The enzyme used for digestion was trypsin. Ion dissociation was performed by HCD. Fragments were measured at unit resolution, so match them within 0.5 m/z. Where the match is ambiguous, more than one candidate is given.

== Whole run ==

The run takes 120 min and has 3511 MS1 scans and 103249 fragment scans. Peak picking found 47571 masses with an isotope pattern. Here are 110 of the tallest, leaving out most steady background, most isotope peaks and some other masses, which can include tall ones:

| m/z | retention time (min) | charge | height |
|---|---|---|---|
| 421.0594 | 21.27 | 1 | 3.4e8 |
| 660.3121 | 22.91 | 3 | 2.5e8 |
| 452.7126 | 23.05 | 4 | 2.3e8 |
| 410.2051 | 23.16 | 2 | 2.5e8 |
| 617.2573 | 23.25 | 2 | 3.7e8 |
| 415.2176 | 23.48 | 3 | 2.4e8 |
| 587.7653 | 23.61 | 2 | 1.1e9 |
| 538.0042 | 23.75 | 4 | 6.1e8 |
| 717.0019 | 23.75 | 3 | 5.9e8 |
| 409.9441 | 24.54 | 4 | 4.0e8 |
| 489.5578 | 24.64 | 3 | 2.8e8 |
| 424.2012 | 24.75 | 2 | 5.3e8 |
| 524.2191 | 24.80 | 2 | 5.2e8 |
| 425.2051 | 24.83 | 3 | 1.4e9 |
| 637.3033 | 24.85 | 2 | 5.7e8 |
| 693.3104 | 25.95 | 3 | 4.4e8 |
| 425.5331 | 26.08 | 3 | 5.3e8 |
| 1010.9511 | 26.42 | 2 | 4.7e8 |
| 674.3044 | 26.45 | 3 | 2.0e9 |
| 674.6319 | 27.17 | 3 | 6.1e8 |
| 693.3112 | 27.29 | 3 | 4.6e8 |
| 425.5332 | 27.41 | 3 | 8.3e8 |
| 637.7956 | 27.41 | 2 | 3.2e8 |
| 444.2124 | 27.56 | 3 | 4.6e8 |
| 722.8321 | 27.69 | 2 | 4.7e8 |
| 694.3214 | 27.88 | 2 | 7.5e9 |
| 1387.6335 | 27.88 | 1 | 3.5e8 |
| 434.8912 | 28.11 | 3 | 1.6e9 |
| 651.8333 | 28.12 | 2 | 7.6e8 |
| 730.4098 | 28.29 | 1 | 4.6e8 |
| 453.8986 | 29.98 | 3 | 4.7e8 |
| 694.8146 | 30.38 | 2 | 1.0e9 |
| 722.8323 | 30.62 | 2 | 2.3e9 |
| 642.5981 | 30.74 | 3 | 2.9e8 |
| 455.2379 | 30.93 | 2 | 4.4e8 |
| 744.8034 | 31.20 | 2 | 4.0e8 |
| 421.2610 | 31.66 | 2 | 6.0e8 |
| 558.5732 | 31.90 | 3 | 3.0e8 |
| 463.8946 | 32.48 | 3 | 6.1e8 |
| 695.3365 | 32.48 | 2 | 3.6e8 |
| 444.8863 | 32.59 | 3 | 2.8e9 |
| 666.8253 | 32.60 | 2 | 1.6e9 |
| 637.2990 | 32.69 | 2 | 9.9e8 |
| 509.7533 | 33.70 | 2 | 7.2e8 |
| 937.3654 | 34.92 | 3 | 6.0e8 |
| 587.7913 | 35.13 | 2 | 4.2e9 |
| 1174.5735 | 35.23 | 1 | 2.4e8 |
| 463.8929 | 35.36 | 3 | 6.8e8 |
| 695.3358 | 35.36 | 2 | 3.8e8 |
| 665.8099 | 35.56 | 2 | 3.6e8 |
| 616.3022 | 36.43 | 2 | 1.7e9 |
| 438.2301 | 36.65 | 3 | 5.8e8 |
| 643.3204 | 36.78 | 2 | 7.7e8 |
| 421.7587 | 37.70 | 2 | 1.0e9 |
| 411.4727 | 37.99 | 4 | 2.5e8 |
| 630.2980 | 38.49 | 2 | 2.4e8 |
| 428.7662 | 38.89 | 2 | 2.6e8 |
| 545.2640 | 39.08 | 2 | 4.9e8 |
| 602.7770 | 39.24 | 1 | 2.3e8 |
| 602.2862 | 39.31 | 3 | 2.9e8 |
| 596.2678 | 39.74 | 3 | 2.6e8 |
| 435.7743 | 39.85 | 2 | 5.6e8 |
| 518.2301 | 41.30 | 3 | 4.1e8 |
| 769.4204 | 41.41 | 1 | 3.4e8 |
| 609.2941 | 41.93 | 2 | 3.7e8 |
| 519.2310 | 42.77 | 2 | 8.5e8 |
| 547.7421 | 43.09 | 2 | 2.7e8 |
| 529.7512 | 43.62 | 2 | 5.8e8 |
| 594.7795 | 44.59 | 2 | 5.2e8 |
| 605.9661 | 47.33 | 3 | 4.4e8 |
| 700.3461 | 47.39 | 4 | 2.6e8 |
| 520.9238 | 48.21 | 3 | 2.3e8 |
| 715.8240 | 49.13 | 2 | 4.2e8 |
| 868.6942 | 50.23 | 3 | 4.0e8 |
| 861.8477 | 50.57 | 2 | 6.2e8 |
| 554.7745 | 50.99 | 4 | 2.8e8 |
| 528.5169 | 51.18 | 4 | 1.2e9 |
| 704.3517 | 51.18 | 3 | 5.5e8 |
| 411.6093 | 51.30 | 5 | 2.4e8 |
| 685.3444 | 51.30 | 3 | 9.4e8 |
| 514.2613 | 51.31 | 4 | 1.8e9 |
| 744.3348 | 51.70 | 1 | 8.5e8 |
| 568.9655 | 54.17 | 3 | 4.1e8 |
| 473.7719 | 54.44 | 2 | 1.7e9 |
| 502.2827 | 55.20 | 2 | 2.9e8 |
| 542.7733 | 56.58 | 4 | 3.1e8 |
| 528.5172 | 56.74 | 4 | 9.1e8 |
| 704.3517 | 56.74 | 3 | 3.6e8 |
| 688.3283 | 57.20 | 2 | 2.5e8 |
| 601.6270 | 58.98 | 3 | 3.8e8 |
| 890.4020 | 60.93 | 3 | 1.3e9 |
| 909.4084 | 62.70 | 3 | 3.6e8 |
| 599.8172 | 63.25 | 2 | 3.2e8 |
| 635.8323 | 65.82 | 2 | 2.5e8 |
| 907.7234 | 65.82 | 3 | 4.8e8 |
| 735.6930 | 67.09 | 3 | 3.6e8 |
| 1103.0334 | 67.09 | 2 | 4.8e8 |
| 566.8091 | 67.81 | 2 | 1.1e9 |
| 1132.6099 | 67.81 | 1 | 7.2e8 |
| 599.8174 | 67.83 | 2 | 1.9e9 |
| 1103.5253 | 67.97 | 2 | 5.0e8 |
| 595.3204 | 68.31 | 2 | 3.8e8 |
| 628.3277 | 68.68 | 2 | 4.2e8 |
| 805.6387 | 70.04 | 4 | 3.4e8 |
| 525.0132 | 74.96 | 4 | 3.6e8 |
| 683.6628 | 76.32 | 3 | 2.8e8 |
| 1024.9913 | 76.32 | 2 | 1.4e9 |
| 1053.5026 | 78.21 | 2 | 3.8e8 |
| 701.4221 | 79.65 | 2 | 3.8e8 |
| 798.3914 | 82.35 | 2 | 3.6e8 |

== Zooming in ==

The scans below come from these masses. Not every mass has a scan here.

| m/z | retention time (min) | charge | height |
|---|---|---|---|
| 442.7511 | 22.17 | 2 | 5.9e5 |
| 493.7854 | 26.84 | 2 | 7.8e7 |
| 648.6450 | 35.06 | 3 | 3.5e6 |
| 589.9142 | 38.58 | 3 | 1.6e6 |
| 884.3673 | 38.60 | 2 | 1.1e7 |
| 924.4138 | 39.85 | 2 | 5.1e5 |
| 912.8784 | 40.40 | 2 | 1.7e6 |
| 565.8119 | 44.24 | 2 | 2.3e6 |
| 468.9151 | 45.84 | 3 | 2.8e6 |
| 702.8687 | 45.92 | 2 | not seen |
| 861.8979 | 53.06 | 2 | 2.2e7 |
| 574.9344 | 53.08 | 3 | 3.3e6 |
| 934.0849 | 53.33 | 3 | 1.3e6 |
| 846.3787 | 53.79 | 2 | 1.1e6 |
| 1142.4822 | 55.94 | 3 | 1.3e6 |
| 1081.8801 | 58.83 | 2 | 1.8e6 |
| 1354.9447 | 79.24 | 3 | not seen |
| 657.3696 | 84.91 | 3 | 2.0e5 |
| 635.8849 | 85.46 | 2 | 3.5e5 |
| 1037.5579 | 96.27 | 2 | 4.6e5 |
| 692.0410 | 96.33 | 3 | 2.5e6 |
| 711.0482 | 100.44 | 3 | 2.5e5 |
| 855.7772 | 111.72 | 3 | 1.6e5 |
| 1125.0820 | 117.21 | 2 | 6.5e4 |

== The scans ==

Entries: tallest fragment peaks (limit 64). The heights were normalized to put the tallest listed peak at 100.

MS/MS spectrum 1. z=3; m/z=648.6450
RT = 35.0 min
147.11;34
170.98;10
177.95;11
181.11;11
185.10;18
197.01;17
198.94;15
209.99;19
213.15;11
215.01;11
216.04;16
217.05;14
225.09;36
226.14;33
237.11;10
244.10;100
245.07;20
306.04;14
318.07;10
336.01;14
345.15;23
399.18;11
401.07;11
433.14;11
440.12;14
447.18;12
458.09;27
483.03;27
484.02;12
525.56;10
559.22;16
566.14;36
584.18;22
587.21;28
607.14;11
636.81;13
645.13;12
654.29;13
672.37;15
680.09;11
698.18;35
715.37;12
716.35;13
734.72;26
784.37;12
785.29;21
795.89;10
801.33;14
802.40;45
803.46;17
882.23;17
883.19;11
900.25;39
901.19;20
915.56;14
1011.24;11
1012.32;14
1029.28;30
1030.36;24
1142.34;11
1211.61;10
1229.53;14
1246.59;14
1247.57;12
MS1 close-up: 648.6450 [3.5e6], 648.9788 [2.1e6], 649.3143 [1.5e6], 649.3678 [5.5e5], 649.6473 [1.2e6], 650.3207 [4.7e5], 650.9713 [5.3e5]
Possible identities:
  HSEETNSDELSKELTPK - firm
Annotation:
m/z 147.11: y1
m/z 244.10: y2
m/z 345.15: y3
m/z 587.21: y5
m/z 715.37: y6
m/z 802.40: y7
m/z 915.56: y8
m/z 1246.59: y11
m/z 795.89: y14 2+
m/z 225.09: b2
m/z 483.03: b4
m/z 584.18: b5
m/z 698.18: b6
m/z 785.29: b7
m/z 900.25: b8
m/z 1029.28: b9
m/z 1142.34: b10
m/z 784.37: y7-H2O
m/z 336.01: b3-H2O
m/z 566.14: b5-H2O
m/z 882.23: b8-H2O
m/z 734.72: b13-H2O 2+
m/z 197.01: a2
m/z 458.09: y4 or y8 2+
m/z 1229.53: y11-NH3 or b11
m/z 484.02: b4 13C
m/z 803.46: y7 13C
m/z 883.19: b8-H2O 13C
m/z 901.19: b8 13C
m/z 1030.36: b9 13C
m/z 1247.57: y11 13C

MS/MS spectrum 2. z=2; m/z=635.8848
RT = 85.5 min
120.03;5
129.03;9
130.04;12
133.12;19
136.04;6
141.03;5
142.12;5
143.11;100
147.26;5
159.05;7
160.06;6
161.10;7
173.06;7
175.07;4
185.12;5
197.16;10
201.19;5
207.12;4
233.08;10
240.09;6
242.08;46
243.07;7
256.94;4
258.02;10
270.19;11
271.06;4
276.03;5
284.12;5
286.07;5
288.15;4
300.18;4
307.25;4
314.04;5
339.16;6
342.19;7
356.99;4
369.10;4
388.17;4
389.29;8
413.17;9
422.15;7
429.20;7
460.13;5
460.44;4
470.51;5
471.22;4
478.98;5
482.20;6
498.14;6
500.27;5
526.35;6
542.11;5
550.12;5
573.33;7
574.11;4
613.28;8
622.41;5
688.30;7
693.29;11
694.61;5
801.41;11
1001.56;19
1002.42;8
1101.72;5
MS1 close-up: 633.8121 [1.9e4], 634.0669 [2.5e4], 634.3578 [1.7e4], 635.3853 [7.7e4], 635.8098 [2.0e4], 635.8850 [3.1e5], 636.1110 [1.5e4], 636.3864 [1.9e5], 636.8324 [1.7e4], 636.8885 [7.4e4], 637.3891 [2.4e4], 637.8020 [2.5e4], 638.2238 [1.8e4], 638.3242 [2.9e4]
Possible identities:
  [+57.0215]-LVSLLDLALEK - fair
Annotation:
m/z 276.03: y2
m/z 389.29: y3
m/z 460.13: y4
m/z 573.33: y5
m/z 688.30: y6
m/z 801.41: y7
m/z 1001.56: y9
m/z 270.19: b2
m/z 129.03: y1-H2O
m/z 130.04: y1-NH3
m/z 339.16: b3-H2O
m/z 143.11: a1
m/z 242.08: a2
m/z 1002.42: y9 13C

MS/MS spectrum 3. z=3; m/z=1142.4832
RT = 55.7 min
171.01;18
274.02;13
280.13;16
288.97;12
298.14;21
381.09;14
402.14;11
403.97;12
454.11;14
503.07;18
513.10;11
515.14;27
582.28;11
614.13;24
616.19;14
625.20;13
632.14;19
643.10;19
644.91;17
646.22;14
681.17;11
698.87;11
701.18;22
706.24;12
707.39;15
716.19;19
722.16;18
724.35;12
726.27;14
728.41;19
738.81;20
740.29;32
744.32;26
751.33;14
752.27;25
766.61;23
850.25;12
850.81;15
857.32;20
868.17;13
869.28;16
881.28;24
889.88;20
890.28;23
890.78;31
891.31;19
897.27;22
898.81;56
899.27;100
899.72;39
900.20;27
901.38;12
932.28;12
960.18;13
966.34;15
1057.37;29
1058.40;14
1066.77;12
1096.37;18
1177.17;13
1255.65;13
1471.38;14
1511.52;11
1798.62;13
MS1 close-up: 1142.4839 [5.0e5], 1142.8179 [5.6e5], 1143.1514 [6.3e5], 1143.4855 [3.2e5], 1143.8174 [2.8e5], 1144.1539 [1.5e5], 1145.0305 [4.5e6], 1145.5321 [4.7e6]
Possible identities:
  IQC[+57.0215]QDVLEC[+57.0215]ADPVTPPGEC[+57.0215]C[+57.0215]PVC[+57.0215]PHTTGGGN - good
Annotation:
m/z 643.10: y7
m/z 740.29: y8
m/z 1096.37: y11
m/z 850.81: y16 2+
m/z 899.27: y17 2+
m/z 402.14: b3
m/z 744.32: b6
m/z 857.32: b7
m/z 625.20: y7-H2O
m/z 722.16: y8-H2O
m/z 889.88: y17-H2O 2+
m/z 513.10: b4-NH3
m/z 726.27: b6-H2O
m/z 1511.52: b13-NH3 or b26 2+

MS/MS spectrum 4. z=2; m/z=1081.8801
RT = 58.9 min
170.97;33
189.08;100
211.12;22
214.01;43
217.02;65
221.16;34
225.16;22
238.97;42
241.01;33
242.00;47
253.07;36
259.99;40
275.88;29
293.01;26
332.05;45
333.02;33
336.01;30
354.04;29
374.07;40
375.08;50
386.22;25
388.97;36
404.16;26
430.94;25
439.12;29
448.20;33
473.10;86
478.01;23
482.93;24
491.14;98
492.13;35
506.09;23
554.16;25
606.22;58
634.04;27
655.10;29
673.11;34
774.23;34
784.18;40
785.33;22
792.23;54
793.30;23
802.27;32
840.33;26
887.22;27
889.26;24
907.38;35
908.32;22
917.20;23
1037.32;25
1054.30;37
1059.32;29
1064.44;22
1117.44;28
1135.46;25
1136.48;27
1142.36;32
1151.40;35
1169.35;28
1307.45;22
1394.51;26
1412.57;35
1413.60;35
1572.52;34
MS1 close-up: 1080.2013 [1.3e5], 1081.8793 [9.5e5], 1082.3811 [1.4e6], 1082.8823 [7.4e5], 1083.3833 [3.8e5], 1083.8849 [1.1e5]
Possible identities:
  SEDGSDC[+57.0215]GDADFDWDHTFS - firm
Annotation:
m/z 253.07: y2
m/z 354.04: y3
m/z 491.14: y4
m/z 606.22: y5
m/z 792.23: y6
m/z 907.38: y7
m/z 1054.30: y8
m/z 1169.35: y9
m/z 1412.57: y12
m/z 1572.52: y13
m/z 217.02: b2
m/z 332.05: b3
m/z 388.97: b4
m/z 336.01: y3-H2O
m/z 889.26: y7-H2O
m/z 1037.32: y8-NH3
m/z 1394.51: y12-H2O
m/z 189.08: a2
m/z 492.13: y4 13C
m/z 793.30: y6 13C
m/z 908.32: y7 13C
m/z 1413.60: y12 13C

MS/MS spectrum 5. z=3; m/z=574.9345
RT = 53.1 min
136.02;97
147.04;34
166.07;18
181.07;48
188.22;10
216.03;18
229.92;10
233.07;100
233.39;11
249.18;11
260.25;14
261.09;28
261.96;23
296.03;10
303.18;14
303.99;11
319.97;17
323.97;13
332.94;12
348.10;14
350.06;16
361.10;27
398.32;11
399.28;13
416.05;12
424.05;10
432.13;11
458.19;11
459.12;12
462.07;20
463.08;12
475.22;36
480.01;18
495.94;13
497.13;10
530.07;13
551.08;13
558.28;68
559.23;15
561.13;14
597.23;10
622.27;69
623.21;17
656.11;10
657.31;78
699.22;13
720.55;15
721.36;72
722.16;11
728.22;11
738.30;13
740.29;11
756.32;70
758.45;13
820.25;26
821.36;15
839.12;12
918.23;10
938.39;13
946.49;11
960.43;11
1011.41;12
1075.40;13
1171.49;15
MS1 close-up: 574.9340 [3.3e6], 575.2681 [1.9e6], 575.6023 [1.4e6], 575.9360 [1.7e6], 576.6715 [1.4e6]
Possible identities:
  FLYC[+57.0215]DGM[+15.9949]VVM[+15.9949]NTLK - firm
Annotation:
m/z 147.04: y1
m/z 260.25: y2
m/z 181.07: y3 2+
m/z 475.22: y4
m/z 622.27: y5
m/z 721.36: y6
m/z 820.25: y7
m/z 261.09: b2
m/z 699.22: b5
m/z 756.32: b6
m/z 458.19: y4-NH3
m/z 738.30: b6-H2O
m/z 233.07: a2
m/z 728.22: a6
m/z 361.10: y3 or y6 2+
m/z 136.02: Imm-Y
m/z 623.21: y5 13C
m/z 722.16: y6 13C
m/z 821.36: y7 13C

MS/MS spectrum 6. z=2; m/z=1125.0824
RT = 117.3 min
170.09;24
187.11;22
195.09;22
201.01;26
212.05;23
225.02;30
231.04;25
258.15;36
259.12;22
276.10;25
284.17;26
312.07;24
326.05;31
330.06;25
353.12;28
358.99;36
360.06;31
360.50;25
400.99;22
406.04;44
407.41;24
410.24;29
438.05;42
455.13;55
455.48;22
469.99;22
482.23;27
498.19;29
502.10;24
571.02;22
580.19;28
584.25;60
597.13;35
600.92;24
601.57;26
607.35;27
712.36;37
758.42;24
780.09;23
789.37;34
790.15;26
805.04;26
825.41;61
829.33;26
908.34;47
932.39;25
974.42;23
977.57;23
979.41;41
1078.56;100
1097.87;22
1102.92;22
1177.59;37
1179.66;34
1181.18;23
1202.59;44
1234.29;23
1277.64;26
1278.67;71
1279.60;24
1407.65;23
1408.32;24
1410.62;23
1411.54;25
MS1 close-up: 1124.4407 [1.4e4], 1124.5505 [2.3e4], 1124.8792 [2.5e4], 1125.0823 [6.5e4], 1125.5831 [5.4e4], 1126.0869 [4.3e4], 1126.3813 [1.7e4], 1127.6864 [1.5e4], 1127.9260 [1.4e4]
Possible identities:
  QITEEQLETVVADFSGLLEK - good
Annotation:
m/z 276.10: y2
m/z 908.34: y8
m/z 979.41: y9
m/z 1078.56: y10
m/z 1177.59: y11
m/z 1278.67: y12
m/z 1407.65: y13
m/z 225.02: b2-NH3
m/z 326.05: b3-NH3
m/z 455.13: b4-NH3
m/z 584.25: b5-NH3
m/z 712.36: b6-NH3
m/z 825.41: y15 2+ or b7-NH3
m/z 1279.60: y12 13C

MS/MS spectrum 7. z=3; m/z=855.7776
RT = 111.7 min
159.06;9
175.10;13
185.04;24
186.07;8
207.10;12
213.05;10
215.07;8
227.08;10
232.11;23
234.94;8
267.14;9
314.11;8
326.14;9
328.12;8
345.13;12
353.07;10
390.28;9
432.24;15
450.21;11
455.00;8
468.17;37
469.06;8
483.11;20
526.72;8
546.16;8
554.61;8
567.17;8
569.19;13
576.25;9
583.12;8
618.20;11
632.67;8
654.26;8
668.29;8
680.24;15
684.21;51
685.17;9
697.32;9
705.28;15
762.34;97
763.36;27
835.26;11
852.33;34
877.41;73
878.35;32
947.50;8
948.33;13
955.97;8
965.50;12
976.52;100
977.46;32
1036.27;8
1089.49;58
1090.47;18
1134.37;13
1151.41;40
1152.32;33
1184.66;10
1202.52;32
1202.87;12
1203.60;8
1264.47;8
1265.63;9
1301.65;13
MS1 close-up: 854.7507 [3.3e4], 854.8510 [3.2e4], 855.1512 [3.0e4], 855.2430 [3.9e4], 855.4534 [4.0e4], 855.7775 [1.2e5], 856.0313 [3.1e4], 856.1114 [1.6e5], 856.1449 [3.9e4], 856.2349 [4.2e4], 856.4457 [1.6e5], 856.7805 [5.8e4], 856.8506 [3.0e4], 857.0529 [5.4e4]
Possible identities:
  FFC[+57.0215]QTPAIADIVILVDGSWSIGR - firm
Annotation:
m/z 175.10: y1
m/z 232.11: y2
m/z 345.13: y3
m/z 432.24: y4
m/z 618.20: y5
m/z 705.28: y6
m/z 353.07: y6 2+
m/z 762.34: y7
m/z 877.41: y8
m/z 976.52: y9
m/z 1089.49: y10
m/z 1202.52: y11
m/z 1301.65: y12
m/z 455.00: b3
m/z 583.12: b4
m/z 684.21: b5
m/z 852.33: b7
m/z 1151.41: b10
m/z 576.25: b10 2+
m/z 1264.47: b11
m/z 632.67: b11 2+
m/z 215.07: y2-NH3
m/z 328.12: y3-NH3
m/z 835.26: b7-NH3
m/z 947.50: b8-H2O
m/z 948.33: b8-NH3
m/z 1134.37: b10-NH3
m/z 267.14: a2
m/z 965.50: b8 or b18-H2O 2+
m/z 159.06: Imm-W
m/z 685.17: b5 13C
m/z 763.36: y7 13C
m/z 878.35: y8 13C
m/z 977.46: y9 13C
m/z 1090.47: y10 13C
m/z 1152.32: b10 13C

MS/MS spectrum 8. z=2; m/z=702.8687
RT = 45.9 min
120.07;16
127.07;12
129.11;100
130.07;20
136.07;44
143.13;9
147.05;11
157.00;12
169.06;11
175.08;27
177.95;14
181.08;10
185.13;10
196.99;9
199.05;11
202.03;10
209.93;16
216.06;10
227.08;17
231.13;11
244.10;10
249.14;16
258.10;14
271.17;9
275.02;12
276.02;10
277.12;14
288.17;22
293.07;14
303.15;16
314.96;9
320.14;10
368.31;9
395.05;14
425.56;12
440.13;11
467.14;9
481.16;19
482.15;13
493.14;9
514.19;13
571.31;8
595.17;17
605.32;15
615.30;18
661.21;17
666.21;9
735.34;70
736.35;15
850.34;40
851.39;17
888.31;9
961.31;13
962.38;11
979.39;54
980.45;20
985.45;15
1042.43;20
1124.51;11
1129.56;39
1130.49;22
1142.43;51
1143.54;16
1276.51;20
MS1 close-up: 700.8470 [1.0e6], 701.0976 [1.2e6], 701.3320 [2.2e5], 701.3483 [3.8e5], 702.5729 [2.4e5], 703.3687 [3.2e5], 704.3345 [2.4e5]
Possible identities:
  KFSGPC[+57.0215]ITPEIR - firm
Annotation:
m/z 175.08: y1
m/z 288.17: y2
m/z 514.19: y4
m/z 615.30: y5
m/z 888.31: y7
m/z 985.45: y8
m/z 1042.43: y9
m/z 1129.56: y10
m/z 1276.51: y11
m/z 157.00: y1-H2O
m/z 271.17: y2-NH3
m/z 258.10: b2-H2O
m/z 120.07: Imm-F
m/z 1130.49: y10 13C

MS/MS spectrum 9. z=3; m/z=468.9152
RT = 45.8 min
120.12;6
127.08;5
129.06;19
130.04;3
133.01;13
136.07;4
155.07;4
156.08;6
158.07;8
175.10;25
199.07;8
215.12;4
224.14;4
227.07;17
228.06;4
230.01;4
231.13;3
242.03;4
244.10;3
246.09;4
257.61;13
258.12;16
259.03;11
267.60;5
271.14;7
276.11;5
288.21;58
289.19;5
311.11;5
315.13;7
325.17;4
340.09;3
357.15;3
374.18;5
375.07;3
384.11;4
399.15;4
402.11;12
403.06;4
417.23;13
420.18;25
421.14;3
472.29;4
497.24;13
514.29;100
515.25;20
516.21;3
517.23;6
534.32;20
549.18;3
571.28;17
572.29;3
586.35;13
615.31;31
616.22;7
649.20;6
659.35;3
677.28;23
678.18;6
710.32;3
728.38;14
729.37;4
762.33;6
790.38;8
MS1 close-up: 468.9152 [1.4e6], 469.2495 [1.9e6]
Same neutral mass as scan 8, at another charge and at about the same time. Shared peaks include that scan's y1, y2, y4 and y5.
Possible identities:
  KFSGPC[+57.0215]ITPEIR - firm
Annotation:
m/z 175.10: y1
m/z 288.21: y2
m/z 417.23: y3
m/z 514.29: y4
m/z 257.61: y4 2+
m/z 615.31: y5
m/z 728.38: y6
m/z 276.11: b2
m/z 420.18: b4
m/z 517.23: b5
m/z 677.28: b6
m/z 790.38: b7
m/z 158.07: y1-NH3
m/z 271.14: y2-NH3
m/z 497.24: y4-NH3
m/z 258.12: b2-H2O
m/z 402.11: b4-H2O
m/z 120.12: Imm-F
m/z 403.06: b4-H2O 13C
m/z 421.14: b4 13C
m/z 515.25: y4 13C
m/z 616.22: y5 13C
m/z 678.18: b6 13C
m/z 729.37: y6 13C

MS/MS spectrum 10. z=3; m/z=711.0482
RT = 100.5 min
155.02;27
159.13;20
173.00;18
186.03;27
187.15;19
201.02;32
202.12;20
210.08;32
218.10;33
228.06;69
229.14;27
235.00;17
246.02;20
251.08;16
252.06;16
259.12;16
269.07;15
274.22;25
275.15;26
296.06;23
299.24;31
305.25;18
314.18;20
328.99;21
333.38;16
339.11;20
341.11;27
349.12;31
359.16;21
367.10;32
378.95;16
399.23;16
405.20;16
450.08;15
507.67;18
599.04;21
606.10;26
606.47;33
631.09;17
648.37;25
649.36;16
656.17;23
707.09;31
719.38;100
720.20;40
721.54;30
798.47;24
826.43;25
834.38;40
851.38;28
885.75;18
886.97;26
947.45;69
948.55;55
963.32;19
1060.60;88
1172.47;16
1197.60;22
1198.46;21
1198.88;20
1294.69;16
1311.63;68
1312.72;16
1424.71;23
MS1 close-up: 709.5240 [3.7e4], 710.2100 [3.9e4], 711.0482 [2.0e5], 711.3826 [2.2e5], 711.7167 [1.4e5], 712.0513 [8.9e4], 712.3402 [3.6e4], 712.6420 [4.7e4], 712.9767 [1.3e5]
Possible identities:
  [+57.0215]-STIANYLNHLIDIGVAGFR - fair
Annotation:
m/z 450.08: y4
m/z 275.15: y5 2+
m/z 606.47: y6
m/z 719.38: y7
m/z 834.38: y8
m/z 947.45: y9
m/z 1060.60: y10
m/z 1197.60: y11
m/z 1311.63: y12
m/z 656.17: y12 2+
m/z 1424.71: y13
m/z 851.38: y15 2+
m/z 886.97: y16 2+
m/z 246.02: b2
m/z 359.16: b3
m/z 707.09: b12 2+
m/z 228.06: b2-H2O
m/z 341.11: b3-H2O
m/z 218.10: a2
m/z 720.20: y7 13C
m/z 1312.72: y12 13C

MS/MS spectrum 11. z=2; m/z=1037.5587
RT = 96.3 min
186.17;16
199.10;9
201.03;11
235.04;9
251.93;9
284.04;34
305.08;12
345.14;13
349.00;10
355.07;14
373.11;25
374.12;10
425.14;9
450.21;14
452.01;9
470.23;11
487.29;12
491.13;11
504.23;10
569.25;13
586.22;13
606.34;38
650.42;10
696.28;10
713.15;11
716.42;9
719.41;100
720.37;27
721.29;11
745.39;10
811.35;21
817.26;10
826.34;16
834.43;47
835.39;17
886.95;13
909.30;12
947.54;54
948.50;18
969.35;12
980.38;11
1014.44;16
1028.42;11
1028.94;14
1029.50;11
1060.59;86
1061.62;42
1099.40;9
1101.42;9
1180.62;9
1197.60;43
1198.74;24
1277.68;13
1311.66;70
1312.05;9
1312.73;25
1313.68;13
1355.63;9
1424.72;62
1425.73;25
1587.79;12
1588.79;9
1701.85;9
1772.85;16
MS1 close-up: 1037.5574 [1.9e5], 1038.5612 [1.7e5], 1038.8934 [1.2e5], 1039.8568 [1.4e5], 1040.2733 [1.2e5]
Possible identities:
  STIANYLNHLIDIGVAGFR - firm
Annotation:
m/z 450.21: y4
m/z 606.34: y6
m/z 719.41: y7
m/z 834.43: y8
m/z 947.54: y9
m/z 1060.59: y10
m/z 1197.60: y11
m/z 1311.66: y12
m/z 1424.72: y13
m/z 713.15: y13 2+
m/z 1587.79: y14
m/z 1701.85: y15
m/z 1772.85: y16
m/z 886.95: y16 2+
m/z 373.11: b4
m/z 487.29: b5
m/z 650.42: b6
m/z 1014.44: b9
m/z 1355.63: b12
m/z 305.08: y2-NH3
m/z 1180.62: y11-NH3
m/z 284.04: b3-H2O
m/z 355.07: b4-H2O
m/z 470.23: b5-NH3
m/z 745.39: b7-H2O
m/z 345.14: a4
m/z 1028.42: precursor-H2O 2+
m/z 720.37: y7 13C
m/z 835.39: y8 13C
m/z 948.50: y9 13C
m/z 1061.62: y10 13C
m/z 1198.74: y11 13C
m/z 1425.73: y13 13C
m/z 1588.79: y14 13C

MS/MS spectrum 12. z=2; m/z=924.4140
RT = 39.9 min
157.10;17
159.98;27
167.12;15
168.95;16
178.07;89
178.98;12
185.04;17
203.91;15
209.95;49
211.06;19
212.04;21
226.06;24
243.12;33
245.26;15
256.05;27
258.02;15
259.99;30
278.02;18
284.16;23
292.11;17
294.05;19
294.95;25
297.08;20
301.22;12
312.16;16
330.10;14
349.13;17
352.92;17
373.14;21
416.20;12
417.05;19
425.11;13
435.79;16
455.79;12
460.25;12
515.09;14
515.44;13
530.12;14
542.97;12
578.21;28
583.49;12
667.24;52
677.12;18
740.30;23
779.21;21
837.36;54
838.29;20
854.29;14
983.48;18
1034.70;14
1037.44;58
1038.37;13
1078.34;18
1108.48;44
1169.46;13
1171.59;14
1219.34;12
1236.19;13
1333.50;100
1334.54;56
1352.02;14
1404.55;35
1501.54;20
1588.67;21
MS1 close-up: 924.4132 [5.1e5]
Possible identities:
  VC[+57.0215]SPAPQASIC[+57.0215]VNEC[+57.0215]R - firm
Annotation:
m/z 578.21: y4
m/z 677.12: y5
m/z 837.36: y6
m/z 1037.44: y8
m/z 1108.48: y9
m/z 1333.50: y11
m/z 667.24: y11 2+
m/z 1404.55: y12
m/z 1501.54: y13
m/z 1588.67: y14
m/z 259.99: b2
m/z 515.09: b5
m/z 740.30: b7
m/z 1171.59: b11
m/z 157.10: y1-H2O
m/z 416.20: a4
m/z 983.48: a10
m/z 838.29: y6 13C
m/z 1038.37: y8 13C
m/z 1334.54: y11 13C

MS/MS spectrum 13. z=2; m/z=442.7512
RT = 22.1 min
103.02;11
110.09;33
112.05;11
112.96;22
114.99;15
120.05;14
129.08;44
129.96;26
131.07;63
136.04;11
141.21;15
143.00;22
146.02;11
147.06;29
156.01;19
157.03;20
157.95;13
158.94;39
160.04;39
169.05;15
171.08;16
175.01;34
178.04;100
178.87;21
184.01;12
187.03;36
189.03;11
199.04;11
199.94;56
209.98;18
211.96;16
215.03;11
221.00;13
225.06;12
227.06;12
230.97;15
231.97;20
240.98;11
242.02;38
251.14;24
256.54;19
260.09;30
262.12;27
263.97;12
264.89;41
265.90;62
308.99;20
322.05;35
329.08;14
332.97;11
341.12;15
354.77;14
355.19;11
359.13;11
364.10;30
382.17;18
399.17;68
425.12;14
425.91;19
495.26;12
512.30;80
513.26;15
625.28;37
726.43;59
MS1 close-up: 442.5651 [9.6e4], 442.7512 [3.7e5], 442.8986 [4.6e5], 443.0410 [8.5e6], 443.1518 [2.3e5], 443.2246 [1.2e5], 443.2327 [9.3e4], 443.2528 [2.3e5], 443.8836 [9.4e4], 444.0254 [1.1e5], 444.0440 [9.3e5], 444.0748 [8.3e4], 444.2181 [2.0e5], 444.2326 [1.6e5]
Possible identities:
  SATLIHSR - firm
Annotation:
m/z 175.01: y1
m/z 262.12: y2
m/z 399.17: y3
m/z 512.30: y4
m/z 625.28: y5
m/z 726.43: y6
m/z 158.94: b2
m/z 260.09: b3
m/z 157.03: y1-H2O
m/z 382.17: y3-NH3
m/z 495.26: y4-NH3
m/z 242.02: b3-H2O
m/z 355.19: b4-H2O
m/z 131.07: a2
m/z 110.09: Imm-H
m/z 513.26: y4 13C

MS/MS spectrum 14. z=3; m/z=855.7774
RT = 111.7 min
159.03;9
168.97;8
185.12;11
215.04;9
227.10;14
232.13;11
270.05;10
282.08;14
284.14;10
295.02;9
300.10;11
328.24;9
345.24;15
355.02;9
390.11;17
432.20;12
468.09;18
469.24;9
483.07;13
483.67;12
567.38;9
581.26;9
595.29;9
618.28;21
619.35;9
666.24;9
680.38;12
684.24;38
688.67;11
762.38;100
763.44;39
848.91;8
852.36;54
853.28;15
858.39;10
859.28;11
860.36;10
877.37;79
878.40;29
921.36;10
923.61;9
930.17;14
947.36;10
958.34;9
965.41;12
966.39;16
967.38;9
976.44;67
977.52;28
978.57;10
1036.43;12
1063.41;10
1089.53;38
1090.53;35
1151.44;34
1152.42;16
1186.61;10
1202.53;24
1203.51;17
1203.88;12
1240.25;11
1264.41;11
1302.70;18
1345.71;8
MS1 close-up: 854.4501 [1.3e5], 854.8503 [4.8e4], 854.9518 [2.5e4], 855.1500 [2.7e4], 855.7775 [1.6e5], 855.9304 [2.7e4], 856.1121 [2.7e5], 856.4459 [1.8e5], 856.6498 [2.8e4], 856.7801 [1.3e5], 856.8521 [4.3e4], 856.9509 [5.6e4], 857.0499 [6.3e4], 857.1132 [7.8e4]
Same precursor as scan 7 and at about the same time. Shared peaks include that scan's y3, y4, y5, y7, y8, y9, y10 and y11.
Possible identities:
  FFC[+57.0215]QTPAIADIVILVDGSWSIGR - firm
Annotation:
m/z 232.13: y2
m/z 345.24: y3
m/z 432.20: y4
m/z 618.28: y5
m/z 762.38: y7
m/z 877.37: y8
m/z 976.44: y9
m/z 1089.53: y10
m/z 1202.53: y11
m/z 295.02: b2
m/z 684.24: b5
m/z 852.36: b7
m/z 965.41: b8
m/z 1036.43: b9
m/z 1151.44: b10
m/z 215.04: y2-NH3
m/z 666.24: b5-H2O
m/z 947.36: b8-H2O
m/z 159.03: Imm-W
m/z 619.35: y5 13C
m/z 763.44: y7 13C
m/z 853.28: b7 13C
m/z 878.40: y8 13C
m/z 977.52: y9 13C
m/z 1152.42: b10 13C
m/z 1203.51: y11 13C

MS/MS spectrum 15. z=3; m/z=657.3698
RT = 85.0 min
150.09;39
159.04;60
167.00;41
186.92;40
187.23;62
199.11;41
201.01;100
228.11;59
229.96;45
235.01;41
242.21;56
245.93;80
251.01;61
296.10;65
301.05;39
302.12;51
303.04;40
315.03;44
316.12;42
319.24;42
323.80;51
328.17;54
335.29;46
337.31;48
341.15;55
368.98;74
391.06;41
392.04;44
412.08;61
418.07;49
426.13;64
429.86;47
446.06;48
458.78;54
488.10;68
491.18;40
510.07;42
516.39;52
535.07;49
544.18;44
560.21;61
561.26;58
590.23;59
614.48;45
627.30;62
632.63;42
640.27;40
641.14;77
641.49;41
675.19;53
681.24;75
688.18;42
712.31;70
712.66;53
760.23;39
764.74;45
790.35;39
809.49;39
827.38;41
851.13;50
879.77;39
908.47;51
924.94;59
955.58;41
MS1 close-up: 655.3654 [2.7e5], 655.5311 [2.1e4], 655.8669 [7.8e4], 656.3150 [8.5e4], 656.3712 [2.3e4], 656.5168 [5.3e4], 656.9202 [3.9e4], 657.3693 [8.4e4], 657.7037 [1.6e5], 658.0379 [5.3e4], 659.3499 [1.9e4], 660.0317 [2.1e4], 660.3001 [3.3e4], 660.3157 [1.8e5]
Possible identities: no peptide assigned

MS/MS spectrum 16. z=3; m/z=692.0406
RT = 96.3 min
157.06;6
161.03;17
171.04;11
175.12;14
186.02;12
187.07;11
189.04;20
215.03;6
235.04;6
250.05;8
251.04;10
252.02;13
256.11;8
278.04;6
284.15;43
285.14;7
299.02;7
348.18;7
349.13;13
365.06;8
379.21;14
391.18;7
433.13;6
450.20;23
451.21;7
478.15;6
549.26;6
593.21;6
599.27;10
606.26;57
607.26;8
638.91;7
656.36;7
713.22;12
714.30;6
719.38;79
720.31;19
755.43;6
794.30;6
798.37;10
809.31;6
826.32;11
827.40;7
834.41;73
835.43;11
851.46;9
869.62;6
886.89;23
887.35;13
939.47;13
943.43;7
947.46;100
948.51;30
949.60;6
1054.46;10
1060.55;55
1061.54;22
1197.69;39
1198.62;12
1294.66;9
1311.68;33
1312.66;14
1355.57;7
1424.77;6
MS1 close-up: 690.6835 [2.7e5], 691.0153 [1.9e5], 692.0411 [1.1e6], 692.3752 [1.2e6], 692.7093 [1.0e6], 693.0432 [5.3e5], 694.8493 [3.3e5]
Same neutral mass as scan 11, at another charge and at about the same time. The peaks in common include scan 11's y8, y9, y10, y11, y12, y13, y13 2+ and y16 2+.
Possible identities:
  STIANYLNHLIDIGVAGFR - firm
Annotation:
m/z 175.12: y1
m/z 379.21: y3
m/z 450.20: y4
m/z 549.26: y5
m/z 606.26: y6
m/z 719.38: y7
m/z 834.41: y8
m/z 947.46: y9
m/z 1060.55: y10
m/z 1197.69: y11
m/z 599.27: y11 2+
m/z 1311.68: y12
m/z 656.36: y12 2+
m/z 1424.77: y13
m/z 713.22: y13 2+
m/z 794.30: y14 2+
m/z 851.46: y15 2+
m/z 886.89: y16 2+
m/z 943.43: y17 2+
m/z 189.04: b2
m/z 1355.57: b12
m/z 157.06: y1-H2O
m/z 433.13: y4-NH3
m/z 1294.66: y12-NH3
m/z 171.04: b2-H2O
m/z 284.15: b3-H2O
m/z 161.03: a2
m/z 451.21: y4 13C
m/z 607.26: y6 13C
m/z 720.31: y7 13C
m/z 835.43: y8 13C
m/z 948.51: y9 13C
m/z 1061.54: y10 13C
m/z 1198.62: y11 13C
m/z 1312.66: y12 13C

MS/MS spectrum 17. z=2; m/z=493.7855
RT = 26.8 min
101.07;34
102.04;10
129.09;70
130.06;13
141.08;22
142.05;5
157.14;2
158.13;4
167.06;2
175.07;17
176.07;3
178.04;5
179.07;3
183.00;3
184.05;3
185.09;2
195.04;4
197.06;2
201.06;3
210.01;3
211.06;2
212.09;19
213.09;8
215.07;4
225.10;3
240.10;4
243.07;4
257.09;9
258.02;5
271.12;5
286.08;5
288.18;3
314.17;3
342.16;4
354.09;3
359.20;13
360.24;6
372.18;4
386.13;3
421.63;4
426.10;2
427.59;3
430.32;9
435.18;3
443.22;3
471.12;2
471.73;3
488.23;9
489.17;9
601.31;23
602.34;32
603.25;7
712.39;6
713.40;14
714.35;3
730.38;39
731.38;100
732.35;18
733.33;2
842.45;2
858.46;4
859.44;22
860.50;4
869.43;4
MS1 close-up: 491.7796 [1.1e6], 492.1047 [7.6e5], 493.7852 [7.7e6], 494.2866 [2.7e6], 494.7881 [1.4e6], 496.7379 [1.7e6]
Possible identities:
  QKEIEIAR - fair
  KKELSEPR - speculative
  QKLEEALR - speculative
Different peptides fit this precursor.
Annotation, assuming the first:
m/z 175.07: y1
m/z 359.20: y3
m/z 488.23: y4
m/z 601.31: y5
m/z 730.38: y6
m/z 858.46: y7
m/z 257.09: b2
m/z 386.13: b3
m/z 157.14: y1-H2O
m/z 158.13: y1-NH3
m/z 342.16: y3-NH3
m/z 712.39: y6-H2O
m/z 240.10: b2-NH3
m/z 101.07: a1
m/z 713.40: a6 or y6-NH3

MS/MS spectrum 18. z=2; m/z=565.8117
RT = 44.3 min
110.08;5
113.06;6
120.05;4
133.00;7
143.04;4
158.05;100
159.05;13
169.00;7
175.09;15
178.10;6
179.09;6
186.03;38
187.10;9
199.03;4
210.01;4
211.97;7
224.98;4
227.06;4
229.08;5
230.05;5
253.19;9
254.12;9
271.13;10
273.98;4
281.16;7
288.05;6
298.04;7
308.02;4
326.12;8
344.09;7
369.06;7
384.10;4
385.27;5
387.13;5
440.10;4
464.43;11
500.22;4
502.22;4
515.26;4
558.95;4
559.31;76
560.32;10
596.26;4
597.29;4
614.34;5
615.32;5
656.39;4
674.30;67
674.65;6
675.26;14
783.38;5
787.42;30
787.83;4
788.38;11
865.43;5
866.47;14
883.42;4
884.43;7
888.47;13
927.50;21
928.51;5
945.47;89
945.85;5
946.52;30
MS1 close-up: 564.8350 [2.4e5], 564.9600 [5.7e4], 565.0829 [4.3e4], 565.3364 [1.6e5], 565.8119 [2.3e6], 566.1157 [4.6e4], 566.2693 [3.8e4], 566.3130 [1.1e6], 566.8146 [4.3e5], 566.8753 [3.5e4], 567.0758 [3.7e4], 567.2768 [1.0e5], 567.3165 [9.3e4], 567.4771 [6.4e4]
Possible identities:
  NAGTSALEVLR - firm
Annotation:
m/z 175.09: y1
m/z 288.05: y2
m/z 387.13: y3
m/z 787.42: y7
m/z 888.47: y8
m/z 945.47: y9
m/z 186.03: b2
m/z 344.09: b4
m/z 502.22: b6
m/z 615.32: b7
m/z 271.13: y2-NH3
m/z 927.50: y9-H2O
m/z 464.43: y9-H2O 2+
m/z 169.00: b2-NH3
m/z 224.98: b3-H2O
m/z 326.12: b4-H2O
m/z 597.29: b7-H2O
m/z 158.05: a2

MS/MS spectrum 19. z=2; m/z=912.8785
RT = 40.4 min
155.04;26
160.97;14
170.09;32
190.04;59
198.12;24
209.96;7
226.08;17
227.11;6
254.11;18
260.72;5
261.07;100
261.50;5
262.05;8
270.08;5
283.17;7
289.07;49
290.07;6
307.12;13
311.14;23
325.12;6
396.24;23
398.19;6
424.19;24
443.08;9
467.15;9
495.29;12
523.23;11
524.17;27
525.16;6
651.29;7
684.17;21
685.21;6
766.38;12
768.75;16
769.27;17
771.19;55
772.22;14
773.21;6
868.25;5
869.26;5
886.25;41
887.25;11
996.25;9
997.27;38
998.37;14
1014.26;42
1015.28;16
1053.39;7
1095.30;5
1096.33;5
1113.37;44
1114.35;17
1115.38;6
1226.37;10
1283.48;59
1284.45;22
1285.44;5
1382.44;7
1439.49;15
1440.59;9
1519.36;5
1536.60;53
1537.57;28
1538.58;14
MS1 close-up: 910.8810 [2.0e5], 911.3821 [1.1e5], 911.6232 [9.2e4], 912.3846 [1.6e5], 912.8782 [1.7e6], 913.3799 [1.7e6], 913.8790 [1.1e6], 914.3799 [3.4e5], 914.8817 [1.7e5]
Possible identities:
  [+57.0215]-C[+57.0215]APGVGLVQDSC[+57.0215]GC[+57.0215]C[+57.0215]K - speculative
Annotation:
m/z 307.12: y2
m/z 467.15: y3
m/z 684.17: y5
m/z 771.19: y6
m/z 886.25: y7
m/z 1014.26: y8
m/z 1113.37: y9
m/z 1226.37: y10
m/z 1283.48: y11
m/z 1382.44: y12
m/z 1439.49: y13
m/z 1536.60: y14
m/z 769.27: y14 2+
m/z 289.07: b2
m/z 443.08: b4
m/z 868.25: y7-H2O
m/z 996.25: y8-H2O
m/z 997.27: y8-NH3
m/z 1095.30: y9-H2O
m/z 1096.33: y9-NH3
m/z 190.04: a1
m/z 261.07: a2
m/z 524.17: y4 or b5-H2O
m/z 685.21: y5 13C
m/z 772.22: y6 13C
m/z 887.25: y7 13C
m/z 998.37: y8-NH3 13C
m/z 1015.28: y8 13C
m/z 1114.35: y9 13C
m/z 1284.45: y11 13C
m/z 1440.59: y13 13C
m/z 1537.57: y14 13C

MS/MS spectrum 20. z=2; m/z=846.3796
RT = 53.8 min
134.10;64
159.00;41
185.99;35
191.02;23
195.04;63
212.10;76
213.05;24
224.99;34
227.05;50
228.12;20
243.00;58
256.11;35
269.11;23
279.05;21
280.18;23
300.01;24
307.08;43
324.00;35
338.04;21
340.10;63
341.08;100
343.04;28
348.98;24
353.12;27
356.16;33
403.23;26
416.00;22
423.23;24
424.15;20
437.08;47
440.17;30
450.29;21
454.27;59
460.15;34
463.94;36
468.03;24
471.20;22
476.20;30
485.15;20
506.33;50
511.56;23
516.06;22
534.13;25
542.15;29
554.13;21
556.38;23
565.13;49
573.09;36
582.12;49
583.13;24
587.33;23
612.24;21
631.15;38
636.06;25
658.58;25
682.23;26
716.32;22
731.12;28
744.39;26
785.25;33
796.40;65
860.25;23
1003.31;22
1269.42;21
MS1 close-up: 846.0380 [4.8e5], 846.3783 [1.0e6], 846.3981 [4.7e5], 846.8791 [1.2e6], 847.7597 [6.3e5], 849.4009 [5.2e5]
Possible identities:
  NPELQVDFGTGTGQGGD - firm
Annotation:
m/z 134.10: y1
m/z 191.02: y2
m/z 534.13: y6
m/z 212.10: b2
m/z 341.08: b3
m/z 454.27: b4
m/z 796.40: b7
m/z 195.04: b2-NH3

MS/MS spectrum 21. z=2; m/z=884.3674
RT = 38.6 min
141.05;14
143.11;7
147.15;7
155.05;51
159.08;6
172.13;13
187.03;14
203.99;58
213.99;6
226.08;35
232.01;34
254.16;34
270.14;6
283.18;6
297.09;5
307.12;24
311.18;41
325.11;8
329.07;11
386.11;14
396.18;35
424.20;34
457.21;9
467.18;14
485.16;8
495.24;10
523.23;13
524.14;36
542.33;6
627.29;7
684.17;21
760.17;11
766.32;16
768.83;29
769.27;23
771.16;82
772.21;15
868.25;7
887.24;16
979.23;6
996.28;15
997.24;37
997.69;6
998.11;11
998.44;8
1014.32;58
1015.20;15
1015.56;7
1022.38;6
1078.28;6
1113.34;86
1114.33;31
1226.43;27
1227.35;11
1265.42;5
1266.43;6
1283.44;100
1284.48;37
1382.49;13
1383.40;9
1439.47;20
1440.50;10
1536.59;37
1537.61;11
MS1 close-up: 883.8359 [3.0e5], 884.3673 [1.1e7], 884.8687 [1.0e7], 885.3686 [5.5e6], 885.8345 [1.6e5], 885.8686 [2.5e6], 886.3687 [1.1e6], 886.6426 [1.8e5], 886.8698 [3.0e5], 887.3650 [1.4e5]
Possible identities:
  C[+57.0215]APGVGLVQDSC[+57.0215]GC[+57.0215]C[+57.0215]K - firm
Annotation:
m/z 147.15: y1
m/z 307.12: y2
m/z 524.14: y4
m/z 684.17: y5
m/z 771.16: y6
m/z 1014.32: y8
m/z 1113.34: y9
m/z 1226.43: y10
m/z 1283.44: y11
m/z 1382.49: y12
m/z 1439.47: y13
m/z 1536.59: y14
m/z 768.83: y14 2+
m/z 232.01: b2
m/z 329.07: b3
m/z 386.11: b4
m/z 485.16: b5
m/z 542.33: b6
m/z 868.25: y7-H2O
m/z 996.28: y8-H2O
m/z 1265.42: y11-H2O
m/z 1266.43: y11-NH3
m/z 213.99: b2-H2O
m/z 203.99: a2
m/z 457.21: a5
m/z 627.29: a7
m/z 467.18: b5-H2O or y3
m/z 997.24: y8-NH3 or b10
m/z 772.21: y6 13C
m/z 1015.20: y8 13C
m/z 1114.33: y9 13C
m/z 1227.35: y10 13C
m/z 1284.48: y11 13C
m/z 1383.40: y12 13C
m/z 1440.50: y13 13C
m/z 1537.61: y14 13C

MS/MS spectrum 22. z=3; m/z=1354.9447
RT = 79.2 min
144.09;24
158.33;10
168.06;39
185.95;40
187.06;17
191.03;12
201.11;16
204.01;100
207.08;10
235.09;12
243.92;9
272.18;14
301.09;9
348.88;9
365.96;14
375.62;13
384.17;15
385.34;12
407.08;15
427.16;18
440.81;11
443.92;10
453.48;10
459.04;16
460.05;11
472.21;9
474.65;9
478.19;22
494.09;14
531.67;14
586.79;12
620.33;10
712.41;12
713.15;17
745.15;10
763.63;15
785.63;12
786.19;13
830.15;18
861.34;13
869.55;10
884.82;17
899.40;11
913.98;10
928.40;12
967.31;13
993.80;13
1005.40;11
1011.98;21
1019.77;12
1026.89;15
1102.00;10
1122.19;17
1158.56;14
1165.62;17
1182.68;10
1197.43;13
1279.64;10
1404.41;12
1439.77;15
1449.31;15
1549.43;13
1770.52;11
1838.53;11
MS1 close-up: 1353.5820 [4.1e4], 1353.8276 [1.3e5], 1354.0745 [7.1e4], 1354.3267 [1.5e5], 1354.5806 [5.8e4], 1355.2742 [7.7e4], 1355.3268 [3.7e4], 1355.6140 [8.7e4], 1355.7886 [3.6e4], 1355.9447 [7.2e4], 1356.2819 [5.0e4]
Possible identities: unknown

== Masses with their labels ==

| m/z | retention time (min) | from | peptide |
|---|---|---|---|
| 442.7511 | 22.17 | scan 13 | SATLIHSR |
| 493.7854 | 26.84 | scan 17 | QKEIEIAR (uncertain) |
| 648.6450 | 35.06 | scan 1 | HSEETNSDELSKELTPK |
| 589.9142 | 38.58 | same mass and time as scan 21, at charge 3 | C[+57.0215]APGVGLVQDSC[+57.0215]GC[+57.0215]C[+57.0215]K |
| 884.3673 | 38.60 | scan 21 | C[+57.0215]APGVGLVQDSC[+57.0215]GC[+57.0215]C[+57.0215]K |
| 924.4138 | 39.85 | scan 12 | VC[+57.0215]SPAPQASIC[+57.0215]VNEC[+57.0215]R |
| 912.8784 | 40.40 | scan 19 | [+57.0215]-C[+57.0215]APGVGLVQDSC[+57.0215]GC[+57.0215]C[+57.0215]K (only a guess) |
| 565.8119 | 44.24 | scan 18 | NAGTSALEVLR |
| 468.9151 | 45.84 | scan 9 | KFSGPC[+57.0215]ITPEIR |
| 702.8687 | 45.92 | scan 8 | KFSGPC[+57.0215]ITPEIR |
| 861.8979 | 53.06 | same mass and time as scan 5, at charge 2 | FLYC[+57.0215]DGM[+15.9949]VVM[+15.9949]NTLK |
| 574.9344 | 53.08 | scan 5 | FLYC[+57.0215]DGM[+15.9949]VVM[+15.9949]NTLK |
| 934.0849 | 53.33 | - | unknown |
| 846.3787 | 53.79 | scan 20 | NPELQVDFGTGTGQGGD |
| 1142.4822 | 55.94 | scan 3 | IQC[+57.0215]QDVLEC[+57.0215]ADPVTPPGEC[+57.0215]C[+57.0215]PVC[+57.0215]PHTTGGGN |
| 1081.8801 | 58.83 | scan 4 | SEDGSDC[+57.0215]GDADFDWDHTFS |
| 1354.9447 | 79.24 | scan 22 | unknown |
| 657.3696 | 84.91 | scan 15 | unknown |
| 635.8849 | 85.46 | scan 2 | [+57.0215]-LVSLLDLALEK (uncertain) |
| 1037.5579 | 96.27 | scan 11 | STIANYLNHLIDIGVAGFR |
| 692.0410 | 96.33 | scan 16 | STIANYLNHLIDIGVAGFR |
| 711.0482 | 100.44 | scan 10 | [+57.0215]-STIANYLNHLIDIGVAGFR (uncertain) |
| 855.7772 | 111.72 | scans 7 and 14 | FFC[+57.0215]QTPAIADIVILVDGSWSIGR |
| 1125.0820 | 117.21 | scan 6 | QITEEQLETVVADFSGLLEK |